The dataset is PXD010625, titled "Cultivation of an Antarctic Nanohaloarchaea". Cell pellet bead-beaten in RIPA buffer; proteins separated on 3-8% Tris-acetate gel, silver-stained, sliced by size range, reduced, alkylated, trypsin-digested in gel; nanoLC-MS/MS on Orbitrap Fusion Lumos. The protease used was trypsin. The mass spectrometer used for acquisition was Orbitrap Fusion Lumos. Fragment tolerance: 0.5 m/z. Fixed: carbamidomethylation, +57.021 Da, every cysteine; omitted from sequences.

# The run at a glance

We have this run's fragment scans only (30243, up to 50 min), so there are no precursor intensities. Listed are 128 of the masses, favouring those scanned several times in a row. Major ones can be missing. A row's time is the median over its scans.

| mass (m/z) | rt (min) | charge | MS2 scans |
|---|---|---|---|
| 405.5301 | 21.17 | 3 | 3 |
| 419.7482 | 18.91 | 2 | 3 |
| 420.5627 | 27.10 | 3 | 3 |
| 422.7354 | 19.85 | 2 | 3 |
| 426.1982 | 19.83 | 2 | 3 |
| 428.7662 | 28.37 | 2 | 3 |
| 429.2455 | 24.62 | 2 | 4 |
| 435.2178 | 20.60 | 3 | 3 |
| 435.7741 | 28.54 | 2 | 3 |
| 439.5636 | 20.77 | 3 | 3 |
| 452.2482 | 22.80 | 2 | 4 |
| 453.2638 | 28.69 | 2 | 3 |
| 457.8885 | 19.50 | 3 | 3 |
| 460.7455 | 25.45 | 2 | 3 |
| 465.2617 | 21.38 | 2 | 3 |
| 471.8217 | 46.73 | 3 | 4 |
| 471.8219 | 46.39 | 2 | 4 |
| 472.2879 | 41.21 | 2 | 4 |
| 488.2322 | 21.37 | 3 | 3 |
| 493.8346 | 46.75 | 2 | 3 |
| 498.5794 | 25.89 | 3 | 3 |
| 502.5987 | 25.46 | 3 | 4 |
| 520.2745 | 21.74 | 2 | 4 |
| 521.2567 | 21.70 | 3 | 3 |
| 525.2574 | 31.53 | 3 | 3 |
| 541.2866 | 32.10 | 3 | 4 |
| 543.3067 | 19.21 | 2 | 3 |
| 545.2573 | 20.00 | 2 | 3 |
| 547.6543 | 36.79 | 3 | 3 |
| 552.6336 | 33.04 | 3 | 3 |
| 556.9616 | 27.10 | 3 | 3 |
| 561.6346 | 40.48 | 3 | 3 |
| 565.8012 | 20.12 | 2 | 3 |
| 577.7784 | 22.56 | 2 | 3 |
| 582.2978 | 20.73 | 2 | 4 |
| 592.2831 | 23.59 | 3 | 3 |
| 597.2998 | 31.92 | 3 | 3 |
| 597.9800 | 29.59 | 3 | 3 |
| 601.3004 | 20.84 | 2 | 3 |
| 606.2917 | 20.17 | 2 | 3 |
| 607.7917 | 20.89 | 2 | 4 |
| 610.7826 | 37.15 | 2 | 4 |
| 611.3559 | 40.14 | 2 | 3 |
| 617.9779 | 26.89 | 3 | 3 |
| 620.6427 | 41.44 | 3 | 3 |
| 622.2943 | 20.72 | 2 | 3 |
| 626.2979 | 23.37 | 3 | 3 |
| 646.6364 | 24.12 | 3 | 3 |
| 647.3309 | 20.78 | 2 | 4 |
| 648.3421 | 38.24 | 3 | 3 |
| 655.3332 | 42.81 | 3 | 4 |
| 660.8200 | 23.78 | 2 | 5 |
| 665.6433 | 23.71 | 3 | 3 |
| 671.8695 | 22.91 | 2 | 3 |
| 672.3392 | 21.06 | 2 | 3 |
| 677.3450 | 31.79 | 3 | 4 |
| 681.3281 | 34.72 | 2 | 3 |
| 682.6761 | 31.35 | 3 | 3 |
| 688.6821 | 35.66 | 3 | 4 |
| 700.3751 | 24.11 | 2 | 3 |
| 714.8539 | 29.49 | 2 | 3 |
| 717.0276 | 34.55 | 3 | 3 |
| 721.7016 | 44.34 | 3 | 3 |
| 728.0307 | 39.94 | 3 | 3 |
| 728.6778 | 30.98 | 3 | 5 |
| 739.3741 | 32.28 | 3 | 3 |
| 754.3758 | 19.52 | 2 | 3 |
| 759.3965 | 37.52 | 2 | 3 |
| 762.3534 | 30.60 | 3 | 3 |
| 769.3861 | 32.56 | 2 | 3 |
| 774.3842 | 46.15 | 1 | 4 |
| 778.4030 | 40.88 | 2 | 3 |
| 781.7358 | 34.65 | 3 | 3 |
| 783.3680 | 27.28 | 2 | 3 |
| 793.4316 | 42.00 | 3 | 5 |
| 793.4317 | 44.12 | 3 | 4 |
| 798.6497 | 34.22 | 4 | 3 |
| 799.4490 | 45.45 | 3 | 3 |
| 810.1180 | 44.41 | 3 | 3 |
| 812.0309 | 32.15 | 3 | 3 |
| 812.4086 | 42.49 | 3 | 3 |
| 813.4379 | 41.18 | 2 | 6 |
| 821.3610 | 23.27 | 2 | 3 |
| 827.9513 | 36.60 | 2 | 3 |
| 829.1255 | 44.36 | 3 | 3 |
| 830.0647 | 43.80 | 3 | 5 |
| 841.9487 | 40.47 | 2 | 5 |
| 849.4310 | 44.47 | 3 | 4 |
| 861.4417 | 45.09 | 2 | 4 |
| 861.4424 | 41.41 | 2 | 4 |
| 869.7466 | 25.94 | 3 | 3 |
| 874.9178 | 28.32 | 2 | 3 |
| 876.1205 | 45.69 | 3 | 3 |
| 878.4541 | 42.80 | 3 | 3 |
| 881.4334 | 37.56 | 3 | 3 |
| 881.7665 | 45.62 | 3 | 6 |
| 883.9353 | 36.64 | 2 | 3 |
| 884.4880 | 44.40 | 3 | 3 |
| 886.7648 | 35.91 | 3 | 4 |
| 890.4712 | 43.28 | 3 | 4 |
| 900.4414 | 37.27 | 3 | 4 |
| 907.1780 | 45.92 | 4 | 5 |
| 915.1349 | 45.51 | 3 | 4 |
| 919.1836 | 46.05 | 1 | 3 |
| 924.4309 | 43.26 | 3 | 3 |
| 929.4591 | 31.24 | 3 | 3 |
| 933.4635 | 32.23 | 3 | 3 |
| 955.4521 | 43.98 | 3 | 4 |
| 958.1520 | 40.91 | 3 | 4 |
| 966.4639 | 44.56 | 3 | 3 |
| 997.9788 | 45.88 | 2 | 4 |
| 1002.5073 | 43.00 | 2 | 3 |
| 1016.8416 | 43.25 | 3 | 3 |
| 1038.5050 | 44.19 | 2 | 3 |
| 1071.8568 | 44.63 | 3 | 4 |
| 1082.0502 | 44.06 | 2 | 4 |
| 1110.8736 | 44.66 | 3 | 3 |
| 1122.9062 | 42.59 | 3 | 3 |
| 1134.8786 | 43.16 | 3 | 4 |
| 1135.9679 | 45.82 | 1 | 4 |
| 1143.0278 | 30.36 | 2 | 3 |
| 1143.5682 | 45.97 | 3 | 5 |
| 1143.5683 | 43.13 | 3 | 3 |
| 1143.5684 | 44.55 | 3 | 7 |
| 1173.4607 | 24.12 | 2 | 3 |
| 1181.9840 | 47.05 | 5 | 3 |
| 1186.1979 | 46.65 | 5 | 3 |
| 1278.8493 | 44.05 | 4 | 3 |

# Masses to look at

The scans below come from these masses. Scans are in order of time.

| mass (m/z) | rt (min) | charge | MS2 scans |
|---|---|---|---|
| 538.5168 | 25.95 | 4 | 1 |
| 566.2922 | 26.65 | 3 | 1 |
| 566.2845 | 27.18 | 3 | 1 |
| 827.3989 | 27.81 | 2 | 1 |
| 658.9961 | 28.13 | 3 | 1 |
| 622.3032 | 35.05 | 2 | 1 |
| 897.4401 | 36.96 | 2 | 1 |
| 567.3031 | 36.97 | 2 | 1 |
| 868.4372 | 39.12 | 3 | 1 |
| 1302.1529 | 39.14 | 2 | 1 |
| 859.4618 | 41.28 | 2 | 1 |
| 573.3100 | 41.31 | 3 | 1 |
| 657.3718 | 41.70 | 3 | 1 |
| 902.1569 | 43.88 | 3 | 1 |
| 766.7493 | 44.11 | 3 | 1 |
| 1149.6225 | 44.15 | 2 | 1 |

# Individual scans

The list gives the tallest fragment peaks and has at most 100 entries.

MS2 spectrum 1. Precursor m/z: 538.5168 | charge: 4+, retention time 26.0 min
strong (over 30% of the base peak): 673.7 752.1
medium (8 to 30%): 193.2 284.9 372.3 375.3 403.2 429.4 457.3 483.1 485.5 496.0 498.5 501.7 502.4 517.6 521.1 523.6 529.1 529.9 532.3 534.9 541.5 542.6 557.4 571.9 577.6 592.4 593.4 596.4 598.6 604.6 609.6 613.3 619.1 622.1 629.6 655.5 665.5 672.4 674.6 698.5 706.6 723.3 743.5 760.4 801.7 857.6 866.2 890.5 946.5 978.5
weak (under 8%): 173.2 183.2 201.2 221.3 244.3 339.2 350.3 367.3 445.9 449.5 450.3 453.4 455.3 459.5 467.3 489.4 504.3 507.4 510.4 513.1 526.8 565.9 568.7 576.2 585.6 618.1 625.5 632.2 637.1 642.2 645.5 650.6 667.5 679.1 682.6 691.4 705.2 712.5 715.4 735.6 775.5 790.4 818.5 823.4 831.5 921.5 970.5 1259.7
Annotated peaks:
  173.2 a2
  183.2 b2-H2O
  201.2 b2
  244.3 y2
  372.3 y3
  429.4 y4
  534.9 y15+++
  557.4 y5
  672.4 y6
  673.7 y12++
  743.5 y7
  752.1 y14++
  801.7 y15++
  866.2 y16++
  890.5 y8 or b17++
Best candidate: EAGYEVGVGRQDFADQGKPK [0.99]

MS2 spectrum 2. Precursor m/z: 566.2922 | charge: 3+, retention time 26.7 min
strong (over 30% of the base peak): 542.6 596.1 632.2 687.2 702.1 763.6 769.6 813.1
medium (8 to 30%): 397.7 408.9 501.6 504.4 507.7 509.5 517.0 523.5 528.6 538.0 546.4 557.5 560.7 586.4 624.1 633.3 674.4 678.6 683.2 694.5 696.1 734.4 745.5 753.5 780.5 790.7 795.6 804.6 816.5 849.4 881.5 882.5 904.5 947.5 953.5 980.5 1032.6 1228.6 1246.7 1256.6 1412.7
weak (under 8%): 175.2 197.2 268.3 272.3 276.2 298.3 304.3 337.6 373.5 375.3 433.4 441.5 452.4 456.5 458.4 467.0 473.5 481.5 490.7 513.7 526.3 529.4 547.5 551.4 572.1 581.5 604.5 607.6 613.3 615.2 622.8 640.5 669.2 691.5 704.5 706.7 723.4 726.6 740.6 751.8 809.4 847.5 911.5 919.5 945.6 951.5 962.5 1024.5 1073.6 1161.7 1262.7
Annotated peaks:
  175.2 y1
  375.3 y3
  504.4 y4
  517.0 y9++
  523.5 b10-H2O++
  581.5 y10++
  615.2 y5-H2O
  632.2 y11++
  696.1 y12++
  734.4 y6
  769.6 y13++
  847.5 y7
  849.4 b8
  904.5 y8
  962.5 b9
  1032.6 y9
  1161.7 y10
  1262.7 y11
Best candidate: SAFQTEKGLTEETVR at M+1 [0.99]

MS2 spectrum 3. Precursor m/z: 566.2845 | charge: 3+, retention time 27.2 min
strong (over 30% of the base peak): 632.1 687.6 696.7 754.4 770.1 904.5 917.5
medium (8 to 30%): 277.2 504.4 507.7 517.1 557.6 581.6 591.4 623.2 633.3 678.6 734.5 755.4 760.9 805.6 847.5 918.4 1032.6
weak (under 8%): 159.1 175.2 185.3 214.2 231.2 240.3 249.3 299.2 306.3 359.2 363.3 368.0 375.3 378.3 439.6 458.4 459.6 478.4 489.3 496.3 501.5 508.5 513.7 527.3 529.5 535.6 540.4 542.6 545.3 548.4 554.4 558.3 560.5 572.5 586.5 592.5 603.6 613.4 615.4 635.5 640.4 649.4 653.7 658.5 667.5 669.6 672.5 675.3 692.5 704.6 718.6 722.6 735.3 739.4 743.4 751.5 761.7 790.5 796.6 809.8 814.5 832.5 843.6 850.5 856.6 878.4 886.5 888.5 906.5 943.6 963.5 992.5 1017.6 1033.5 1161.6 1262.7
Annotated peaks:
  159.1 b2
  175.2 y1
  306.3 b3
  375.3 y3
  504.4 y4
  507.7 y13-H2O+++ or y9-H2O++
  517.1 y9++
  581.6 y10++
  632.1 y11++
  687.6 y12-H2O++
  696.7 y12++
  734.5 y6
  735.3 y6 isotope
  760.9 y13-H2O++
  770.1 y13++
  805.6 y14++
  832.5 b8-H2O
  847.5 y7
  850.5 b8
  904.5 y8
  963.5 b9
  1032.6 y9
  1033.5 y9 isotope
  1161.6 y10
  1262.7 y11
Best candidate: SAFQ(deam)TEKGLTEETVR [0.98]

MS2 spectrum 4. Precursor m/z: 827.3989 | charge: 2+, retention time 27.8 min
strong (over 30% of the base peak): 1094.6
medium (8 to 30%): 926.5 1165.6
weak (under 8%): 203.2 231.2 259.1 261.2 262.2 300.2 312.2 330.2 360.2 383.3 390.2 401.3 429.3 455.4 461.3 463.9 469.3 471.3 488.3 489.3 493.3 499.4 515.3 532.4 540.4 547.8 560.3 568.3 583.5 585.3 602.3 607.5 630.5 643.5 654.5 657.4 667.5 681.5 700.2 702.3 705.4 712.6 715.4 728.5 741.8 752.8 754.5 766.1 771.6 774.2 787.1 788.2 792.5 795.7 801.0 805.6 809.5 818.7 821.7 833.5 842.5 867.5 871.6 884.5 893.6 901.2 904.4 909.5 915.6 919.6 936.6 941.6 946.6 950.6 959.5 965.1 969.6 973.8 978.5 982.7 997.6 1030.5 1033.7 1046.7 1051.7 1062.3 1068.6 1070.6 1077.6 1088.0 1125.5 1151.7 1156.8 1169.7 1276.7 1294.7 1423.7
Annotated peaks:
  203.2 a2
  231.2 b2
  360.2 b3
  461.3 a4
  463.9 y8++
  488.3 y4
  489.3 b4
  532.4 a5
  547.8 y10++
  560.3 b5
  583.5 y11++
  602.3 y5
  715.4 y6
  818.7 p-H2O++
  909.5 y8-NH3
  926.5 y8
  997.6 y9
  1077.6 y10-NH3
  1094.6 y10
  1165.6 y11
  1294.7 y12
  1423.7 y13
Best candidate: VMEEAPAPNINPESR [0.99]

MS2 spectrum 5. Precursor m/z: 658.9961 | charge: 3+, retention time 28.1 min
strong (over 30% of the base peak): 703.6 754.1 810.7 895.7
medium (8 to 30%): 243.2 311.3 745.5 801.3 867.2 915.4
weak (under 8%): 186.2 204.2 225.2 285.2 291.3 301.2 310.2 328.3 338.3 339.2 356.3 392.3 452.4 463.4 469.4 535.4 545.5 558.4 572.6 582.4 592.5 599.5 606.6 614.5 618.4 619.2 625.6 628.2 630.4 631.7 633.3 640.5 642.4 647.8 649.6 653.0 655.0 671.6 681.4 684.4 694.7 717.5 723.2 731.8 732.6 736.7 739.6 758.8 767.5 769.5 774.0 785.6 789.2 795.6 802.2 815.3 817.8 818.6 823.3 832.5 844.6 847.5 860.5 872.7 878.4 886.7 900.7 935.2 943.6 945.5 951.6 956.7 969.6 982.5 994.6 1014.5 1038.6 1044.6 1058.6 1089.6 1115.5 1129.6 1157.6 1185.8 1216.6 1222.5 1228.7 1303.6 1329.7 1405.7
Annotated peaks:
  204.2 y2
  225.2 b3-H2O
  243.2 b3
  291.3 y3
  338.3 b4-H2O
  339.2 b4-NH3
  356.3 b4
  392.3 y4
  655.0 y12++
  703.6 y13++
  754.1 y14++
  801.3 y15-H2O++
  810.7 y15++
  867.2 y16++
  895.7 y17++
  915.4 b18++
  1038.6 y10
  1405.7 y13
Best candidate: ANGLITPNRPMSMEATSGK [0.99]

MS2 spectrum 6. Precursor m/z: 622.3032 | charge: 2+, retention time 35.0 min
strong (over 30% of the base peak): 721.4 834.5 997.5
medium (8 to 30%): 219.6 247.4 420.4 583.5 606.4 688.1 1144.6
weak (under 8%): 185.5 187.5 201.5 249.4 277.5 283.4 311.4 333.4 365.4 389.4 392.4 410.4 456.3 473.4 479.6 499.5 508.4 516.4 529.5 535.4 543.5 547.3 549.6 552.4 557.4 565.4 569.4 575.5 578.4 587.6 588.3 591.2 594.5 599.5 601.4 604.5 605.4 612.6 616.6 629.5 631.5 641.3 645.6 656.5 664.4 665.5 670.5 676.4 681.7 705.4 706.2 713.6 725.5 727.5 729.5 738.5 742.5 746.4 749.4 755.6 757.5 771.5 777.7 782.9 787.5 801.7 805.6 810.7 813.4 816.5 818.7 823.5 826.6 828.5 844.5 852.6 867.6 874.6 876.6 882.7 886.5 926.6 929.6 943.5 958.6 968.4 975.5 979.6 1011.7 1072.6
Annotated peaks:
  247.4 b2
  392.4 b3-H2O
  420.4 y3
  535.4 y4
  606.4 y5
  721.4 y6
  816.5 y7-H2O
  834.5 y7
  979.6 y8-H2O
  997.5 y8
  1144.6 y9
Best candidate: VFYIDADSWK [0.99]

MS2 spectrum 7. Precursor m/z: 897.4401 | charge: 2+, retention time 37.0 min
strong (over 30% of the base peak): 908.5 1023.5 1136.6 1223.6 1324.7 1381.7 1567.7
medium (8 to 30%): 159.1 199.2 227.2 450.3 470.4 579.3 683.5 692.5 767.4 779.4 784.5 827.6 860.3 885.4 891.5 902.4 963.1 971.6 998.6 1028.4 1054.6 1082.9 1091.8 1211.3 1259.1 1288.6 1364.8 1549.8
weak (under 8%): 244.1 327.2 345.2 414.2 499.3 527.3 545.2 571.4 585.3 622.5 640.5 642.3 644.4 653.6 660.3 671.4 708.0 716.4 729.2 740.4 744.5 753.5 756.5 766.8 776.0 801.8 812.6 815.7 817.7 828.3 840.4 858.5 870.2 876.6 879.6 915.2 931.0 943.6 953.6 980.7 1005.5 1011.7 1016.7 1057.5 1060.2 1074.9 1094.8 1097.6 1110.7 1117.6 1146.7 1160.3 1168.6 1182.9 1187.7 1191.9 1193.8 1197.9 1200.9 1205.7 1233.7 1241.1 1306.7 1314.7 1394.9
Annotated peaks:
  159.1 imm(W)
  199.2 a2
  227.2 b2
  450.3 y4
  470.4 b4
  571.4 b5
  579.3 y5
  692.5 y6
  753.5 b7-H2O
  779.4 y7
  784.5 y14++
  858.5 a8
  891.5 y8-NH3
  908.5 y8
  1005.5 y9-H2O
  1023.5 y9
  1136.6 y10
  1187.7 a11
  1205.7 y11-H2O
  1223.6 y11
  1306.7 y12-H2O
  1324.7 y12
  1381.7 y13
  1549.8 y14-H2O
  1567.7 y14
Best candidate: IIWGTSIDESLEGSMR [0.99]

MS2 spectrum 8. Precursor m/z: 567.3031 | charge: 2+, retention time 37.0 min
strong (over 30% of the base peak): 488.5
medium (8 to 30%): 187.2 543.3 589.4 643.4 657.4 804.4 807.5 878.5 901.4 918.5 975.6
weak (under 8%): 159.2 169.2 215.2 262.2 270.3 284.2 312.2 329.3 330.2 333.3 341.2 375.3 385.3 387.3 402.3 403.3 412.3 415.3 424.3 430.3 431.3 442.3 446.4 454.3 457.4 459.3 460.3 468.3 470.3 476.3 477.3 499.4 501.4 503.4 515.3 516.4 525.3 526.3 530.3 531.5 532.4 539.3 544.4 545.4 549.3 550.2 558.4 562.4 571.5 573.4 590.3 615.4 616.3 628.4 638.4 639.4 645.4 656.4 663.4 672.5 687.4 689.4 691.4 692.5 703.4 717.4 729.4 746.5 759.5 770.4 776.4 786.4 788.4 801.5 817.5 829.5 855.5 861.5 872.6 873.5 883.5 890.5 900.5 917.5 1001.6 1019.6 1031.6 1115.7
Annotated peaks:
  333.3 y2
  442.3 b5
  446.4 y3
  488.5 y8++
  545.4 y4
  589.4 b6
  692.5 y5
  801.5 b8
  807.5 y6
  861.5 y7-NH3
  878.5 y7
  975.6 y8
Best candidate: ASPADFVLWK [0.99]

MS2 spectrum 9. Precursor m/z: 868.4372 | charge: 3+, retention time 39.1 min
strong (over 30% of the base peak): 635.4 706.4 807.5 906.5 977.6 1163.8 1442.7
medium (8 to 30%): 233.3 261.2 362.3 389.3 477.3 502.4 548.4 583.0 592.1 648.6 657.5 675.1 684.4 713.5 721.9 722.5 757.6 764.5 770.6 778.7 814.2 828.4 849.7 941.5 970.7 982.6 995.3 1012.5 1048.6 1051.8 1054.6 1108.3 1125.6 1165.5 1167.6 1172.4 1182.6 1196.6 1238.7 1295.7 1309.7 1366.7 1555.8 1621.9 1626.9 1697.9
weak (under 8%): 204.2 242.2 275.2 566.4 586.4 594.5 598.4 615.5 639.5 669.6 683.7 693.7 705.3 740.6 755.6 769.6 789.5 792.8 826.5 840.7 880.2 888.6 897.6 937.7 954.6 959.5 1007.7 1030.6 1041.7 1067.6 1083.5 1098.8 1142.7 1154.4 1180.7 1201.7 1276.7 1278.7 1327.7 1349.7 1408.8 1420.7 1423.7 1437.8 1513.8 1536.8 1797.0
Annotated peaks:
  204.2 y2
  233.3 a2
  261.2 b2
  275.2 y3
  362.3 y4
  389.3 b3
  477.3 y5
  502.4 b4
  548.4 y6
  598.4 b5-NH3
  615.5 b5
  635.4 y7
  706.4 y8
  721.9 b12++
  769.6 b13-H2O++
  778.7 b13++
  789.5 y9-H2O
  807.5 y9
  814.2 b14++
  828.4 b7-NH3
  840.7 b15-H2O++
  849.7 b15++
  880.2 y18++
  906.5 y10
  937.7 y19++
  954.6 a8
  959.5 y11-H2O
  977.6 y11
  982.6 b8
  995.3 y20++
  1030.6 y12-H2O
  1048.6 y12
  1051.8 y21++
  1108.3 y22++
  1165.5 b22++
  1172.4 y23++
  1180.7 b10
  1276.7 y14
  1309.7 b11-H2O
  1327.7 b11
  1423.7 y15
  1442.7 b12
  1555.8 b13
  1621.9 y17
  1626.9 b14
  1697.9 b15
  1797.0 b16
Best candidate: FIQLLDDHPTFDLAAVTASADSAGK [0.99]

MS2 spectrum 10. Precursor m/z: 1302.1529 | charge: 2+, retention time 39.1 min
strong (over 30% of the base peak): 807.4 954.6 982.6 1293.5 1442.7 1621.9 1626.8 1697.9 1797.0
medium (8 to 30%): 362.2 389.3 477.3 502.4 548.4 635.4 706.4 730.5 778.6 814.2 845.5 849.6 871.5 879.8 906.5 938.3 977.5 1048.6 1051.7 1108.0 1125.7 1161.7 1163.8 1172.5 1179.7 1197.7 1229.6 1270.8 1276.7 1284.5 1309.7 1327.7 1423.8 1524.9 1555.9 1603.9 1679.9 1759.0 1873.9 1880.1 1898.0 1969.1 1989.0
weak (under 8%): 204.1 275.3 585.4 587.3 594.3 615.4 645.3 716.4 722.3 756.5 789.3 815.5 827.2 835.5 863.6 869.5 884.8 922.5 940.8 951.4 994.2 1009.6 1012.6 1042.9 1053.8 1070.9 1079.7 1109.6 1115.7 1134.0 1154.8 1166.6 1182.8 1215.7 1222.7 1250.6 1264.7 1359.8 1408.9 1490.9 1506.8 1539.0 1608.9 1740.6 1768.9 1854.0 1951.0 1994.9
Same neutral mass as scan 9, at another charge and at about the same time. Recurring here: that scan's y10, y11, y12, y14, y15, y17, y22++ and y23++.
Annotated peaks:
  204.1 y2
  275.3 y3
  362.2 y4
  389.3 b3
  477.3 y5
  502.4 b4
  548.4 y6
  615.4 b5
  635.4 y7
  706.4 y8
  730.5 b6
  778.6 b13++
  807.4 y9
  814.2 b14++
  845.5 b7
  849.6 b15++
  906.5 y10
  954.6 a8
  977.5 y11
  982.6 b8
  1048.6 y12
  1051.7 y21++ or a9
  1079.7 b9
  1108.0 y22++
  1161.7 y13
  1172.5 y23++
  1276.7 y14
  1293.5 p-H2O++
  1309.7 b11-H2O
  1327.7 b11
  1423.8 y15
  1442.7 b12
  1506.8 y16-H2O
  1524.9 y16
  1555.9 b13
  1603.9 y17-H2O
  1608.9 b14-H2O
  1621.9 y17
  1626.8 b14
  1679.9 b15-H2O
  1697.9 b15
  1759.0 y18
  1768.9 a16
  1797.0 b16
  1873.9 y19
  1880.1 b17-H2O
  1898.0 b17
  1951.0 b18-H2O
  1969.1 b18
  1989.0 y20
Best candidate: FIQLLDDHPTFDLAAVTASADSAGK [0.99]

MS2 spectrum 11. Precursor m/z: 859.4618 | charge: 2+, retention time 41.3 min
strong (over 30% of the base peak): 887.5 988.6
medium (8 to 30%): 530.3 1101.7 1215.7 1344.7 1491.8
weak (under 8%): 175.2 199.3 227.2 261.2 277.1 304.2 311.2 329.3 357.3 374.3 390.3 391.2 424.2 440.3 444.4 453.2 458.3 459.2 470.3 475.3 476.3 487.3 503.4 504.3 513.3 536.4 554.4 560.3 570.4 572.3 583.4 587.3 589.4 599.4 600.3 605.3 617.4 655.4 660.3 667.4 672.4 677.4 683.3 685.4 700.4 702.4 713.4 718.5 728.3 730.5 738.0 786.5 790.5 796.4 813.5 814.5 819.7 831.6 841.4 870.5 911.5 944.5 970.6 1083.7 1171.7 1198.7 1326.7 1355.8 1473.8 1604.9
Annotated peaks:
  199.3 a2
  227.2 b2
  304.2 y2
  374.3 b3
  503.4 b4
  513.3 y4-NH3
  530.3 y4
  589.4 a5
  600.3 b5-NH3
  617.4 b5
  677.4 y5
  713.4 b6-NH3
  730.5 b6
  790.5 y6
  813.5 b7-H2O
  814.5 b7-NH3
  831.6 b7
  870.5 y7-NH3
  887.5 y7
  970.6 y8-H2O
  988.6 y8
  1101.7 y9
  1198.7 y10-NH3
  1215.7 y10
  1326.7 y11-H2O
  1344.7 y11
  1473.8 y12-H2O
  1491.8 y12
Best candidate: ILFENLTPLFPEER [0.99]

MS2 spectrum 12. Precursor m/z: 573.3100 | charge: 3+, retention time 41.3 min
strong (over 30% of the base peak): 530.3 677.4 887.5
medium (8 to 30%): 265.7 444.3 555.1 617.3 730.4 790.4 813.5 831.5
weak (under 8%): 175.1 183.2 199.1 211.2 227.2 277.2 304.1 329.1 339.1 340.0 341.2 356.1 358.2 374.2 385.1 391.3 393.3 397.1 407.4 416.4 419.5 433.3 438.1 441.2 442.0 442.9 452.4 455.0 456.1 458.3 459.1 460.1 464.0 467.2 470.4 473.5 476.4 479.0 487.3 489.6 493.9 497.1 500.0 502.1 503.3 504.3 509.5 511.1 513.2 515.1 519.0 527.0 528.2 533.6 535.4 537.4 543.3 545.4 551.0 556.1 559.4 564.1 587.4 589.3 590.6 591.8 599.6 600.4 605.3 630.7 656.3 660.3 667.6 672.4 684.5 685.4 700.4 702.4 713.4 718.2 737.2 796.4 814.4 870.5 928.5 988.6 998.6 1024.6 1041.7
Same neutral mass as scan 11, in a different charge state and at about the same time. Shared peaks include that scan's b6, b7, y2, y4, y5, y6, y7 and y8.
Annotated peaks:
  175.1 y1
  227.2 b2
  265.7 y4++
  304.1 y2
  374.2 b3
  433.3 y3
  444.3 y7++
  530.3 y4
  617.3 b5
  677.4 y5
  730.4 b6
  790.4 y6
  813.5 b7-H2O
  831.5 b7
  887.5 y7
  928.5 b8
  988.6 y8
Best candidate: ILFENLTPLFPEER [0.99]

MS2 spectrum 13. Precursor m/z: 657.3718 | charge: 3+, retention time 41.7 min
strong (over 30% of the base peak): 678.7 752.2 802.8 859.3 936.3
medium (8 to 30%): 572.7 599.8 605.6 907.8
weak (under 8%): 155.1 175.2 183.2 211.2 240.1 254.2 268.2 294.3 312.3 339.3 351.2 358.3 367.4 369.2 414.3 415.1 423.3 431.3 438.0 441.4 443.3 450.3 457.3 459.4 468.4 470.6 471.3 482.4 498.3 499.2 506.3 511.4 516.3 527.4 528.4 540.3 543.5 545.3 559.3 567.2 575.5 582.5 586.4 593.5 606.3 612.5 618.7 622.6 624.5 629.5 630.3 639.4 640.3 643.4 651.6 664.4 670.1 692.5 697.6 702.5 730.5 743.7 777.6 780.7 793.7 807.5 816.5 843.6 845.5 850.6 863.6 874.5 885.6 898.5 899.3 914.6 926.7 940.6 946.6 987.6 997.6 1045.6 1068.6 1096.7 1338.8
Annotated peaks:
  211.2 y3++
  339.3 a4
  438.0 y7++
  450.3 b5-H2O
  572.7 y9++
  599.8 y15-H2O+++ or y15-NH3+++
  605.6 y15+++
  664.4 y5
  678.7 y11++
  752.2 y12++
  793.7 y13-H2O++
  802.8 y13++
  859.3 y14++
  874.5 y7
  907.8 y15++
  936.3 y16++
Best candidate: VGPLTFPDRIPIGWFVR [0.99]

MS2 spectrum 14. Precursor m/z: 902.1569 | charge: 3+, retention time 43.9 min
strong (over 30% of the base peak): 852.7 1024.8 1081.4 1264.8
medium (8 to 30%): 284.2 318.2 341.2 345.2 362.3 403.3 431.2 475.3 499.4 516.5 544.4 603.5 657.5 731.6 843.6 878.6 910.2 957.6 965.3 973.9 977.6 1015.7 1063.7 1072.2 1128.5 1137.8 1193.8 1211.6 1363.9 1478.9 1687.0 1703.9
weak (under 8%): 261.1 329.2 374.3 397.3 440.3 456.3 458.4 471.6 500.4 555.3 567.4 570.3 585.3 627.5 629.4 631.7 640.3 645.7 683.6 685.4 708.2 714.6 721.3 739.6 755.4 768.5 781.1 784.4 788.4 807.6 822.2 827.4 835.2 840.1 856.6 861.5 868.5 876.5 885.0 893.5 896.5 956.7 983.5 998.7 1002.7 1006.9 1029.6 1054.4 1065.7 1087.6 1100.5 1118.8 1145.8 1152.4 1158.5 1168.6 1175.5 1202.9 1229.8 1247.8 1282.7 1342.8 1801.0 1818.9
Annotated peaks:
  284.2 b3
  345.2 y3-NH3
  362.3 y3
  403.3 a4
  431.2 b4
  458.4 y4-NH3
  475.3 y4
  516.5 a5
  544.4 b5
  585.3 y5-H2O
  603.5 y5
  657.5 b6
  731.6 y6
  843.6 y15-H2O++
  852.7 y15++
  861.5 y7-NH3
  878.6 y7
  910.2 y16++
  973.9 y17++
  977.6 y8
  1015.7 y18-H2O++
  1024.8 y18++
  1072.2 y19-H2O++
  1081.4 y19++
  1137.8 y20++
  1193.8 y10
  1211.6 y21++
  1247.8 y11-NH3
  1264.8 y11
  1363.9 y12
  1478.9 y13
  1703.9 y15
  1801.0 y16-H2O
  1818.9 y16
Best candidate: LGLFLITQDPQDVAESVFKQINTK [0.99]

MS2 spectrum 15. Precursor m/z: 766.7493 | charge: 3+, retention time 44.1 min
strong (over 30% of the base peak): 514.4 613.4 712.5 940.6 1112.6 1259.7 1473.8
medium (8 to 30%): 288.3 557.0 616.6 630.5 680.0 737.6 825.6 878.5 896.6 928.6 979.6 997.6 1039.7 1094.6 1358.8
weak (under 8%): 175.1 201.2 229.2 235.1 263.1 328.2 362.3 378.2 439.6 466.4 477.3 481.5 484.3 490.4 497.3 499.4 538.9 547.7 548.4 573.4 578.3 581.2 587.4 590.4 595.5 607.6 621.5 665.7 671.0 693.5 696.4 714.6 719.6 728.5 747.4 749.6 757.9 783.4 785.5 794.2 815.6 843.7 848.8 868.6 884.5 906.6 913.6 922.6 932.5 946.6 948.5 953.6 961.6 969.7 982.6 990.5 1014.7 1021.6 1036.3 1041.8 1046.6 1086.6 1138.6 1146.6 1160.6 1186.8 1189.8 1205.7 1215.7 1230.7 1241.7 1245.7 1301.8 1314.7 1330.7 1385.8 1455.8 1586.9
Annotated peaks:
  175.1 y1
  201.2 a2
  229.2 b2
  288.3 y2
  328.2 b3
  466.4 b4-H2O
  484.3 b4
  514.4 y4
  557.0 b10++
  613.4 y5
  630.5 b11++
  680.0 b12++
  696.4 b6
  712.5 y6
  737.6 b13++
  783.4 b7
  825.6 y7
  843.7 b15++
  878.5 b8-H2O
  896.6 b8
  922.6 y8-H2O
  940.6 y8
  979.6 b9-H2O
  997.6 b9
  1021.6 y9-H2O
  1039.7 y9
  1094.6 b10-H2O
  1112.6 b10
  1186.8 y10
  1241.7 b11-H2O
  1259.7 b11
  1301.8 y11
  1358.8 b12
  1455.8 b13-H2O
  1473.8 b13
  1586.9 b14
Best candidate: EVVRPDSLTDFVDLVVPELR [0.99]

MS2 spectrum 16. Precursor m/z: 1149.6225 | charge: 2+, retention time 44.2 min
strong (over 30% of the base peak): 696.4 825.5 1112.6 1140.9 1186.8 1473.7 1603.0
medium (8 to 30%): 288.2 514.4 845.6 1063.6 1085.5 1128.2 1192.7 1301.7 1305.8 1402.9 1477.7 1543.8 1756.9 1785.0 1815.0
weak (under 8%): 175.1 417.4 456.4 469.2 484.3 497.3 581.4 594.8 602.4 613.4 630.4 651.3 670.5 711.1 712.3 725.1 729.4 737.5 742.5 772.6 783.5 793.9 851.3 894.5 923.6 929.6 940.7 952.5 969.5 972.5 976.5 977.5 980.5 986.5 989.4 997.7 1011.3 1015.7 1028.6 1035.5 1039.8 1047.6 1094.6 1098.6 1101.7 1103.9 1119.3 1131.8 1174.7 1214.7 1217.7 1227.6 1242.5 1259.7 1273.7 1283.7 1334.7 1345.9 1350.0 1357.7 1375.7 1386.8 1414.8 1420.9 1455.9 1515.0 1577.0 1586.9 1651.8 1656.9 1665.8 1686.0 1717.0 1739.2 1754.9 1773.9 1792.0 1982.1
The same neutral mass as scan 15, at another charge and at about the same time. Recurring here: that scan's y4, y5, y6, y7, y8, y9, y10 and y11.
Annotated peaks:
  175.1 y1
  288.2 y2
  417.4 y3
  456.4 a4
  484.3 b4
  497.3 y4-NH3
  514.4 y4
  581.4 b5
  613.4 y5
  696.4 b6
  712.3 y6
  783.5 b7
  825.5 y7
  923.6 y8-NH3
  940.7 y8
  969.5 a9
  980.5 b9-NH3
  997.7 b9
  1039.8 y9
  1085.5 y19++
  1094.6 b10-H2O
  1112.6 b10
  1140.9 p-H2O++
  1186.8 y10
  1259.7 b11
  1283.7 y11-H2O
  1301.7 y11
  1402.9 y12
  1455.9 b13-H2O
  1473.7 b13
  1586.9 b14
  1603.0 y14
  1686.0 b15
  1756.9 a16
  1785.0 b16
  1815.0 y16
Best candidate: EVVRPDSLTDFVDLVVPELR [0.99]

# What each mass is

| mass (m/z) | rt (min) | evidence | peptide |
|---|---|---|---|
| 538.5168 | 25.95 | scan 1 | EAGYEVGVGRQDFADQGKPK |
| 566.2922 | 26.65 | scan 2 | SAFQTEKGLTEETVR at M+1 |
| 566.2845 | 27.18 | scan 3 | SAFQ(deam)TEKGLTEETVR |
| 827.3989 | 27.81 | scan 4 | VMEEAPAPNINPESR |
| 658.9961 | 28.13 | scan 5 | ANGLITPNRPMSMEATSGK |
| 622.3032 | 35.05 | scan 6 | VFYIDADSWK |
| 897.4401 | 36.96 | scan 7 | IIWGTSIDESLEGSMR |
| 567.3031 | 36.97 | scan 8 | ASPADFVLWK |
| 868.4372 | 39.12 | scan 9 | FIQLLDDHPTFDLAAVTASADSAGK |
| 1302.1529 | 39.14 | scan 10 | FIQLLDDHPTFDLAAVTASADSAGK |
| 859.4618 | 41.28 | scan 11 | ILFENLTPLFPEER |
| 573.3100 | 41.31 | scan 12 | ILFENLTPLFPEER |
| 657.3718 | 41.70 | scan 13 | VGPLTFPDRIPIGWFVR |
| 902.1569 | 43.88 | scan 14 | LGLFLITQDPQDVAESVFKQINTK |
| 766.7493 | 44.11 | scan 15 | EVVRPDSLTDFVDLVVPELR |
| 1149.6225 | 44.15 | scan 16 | EVVRPDSLTDFVDLVVPELR |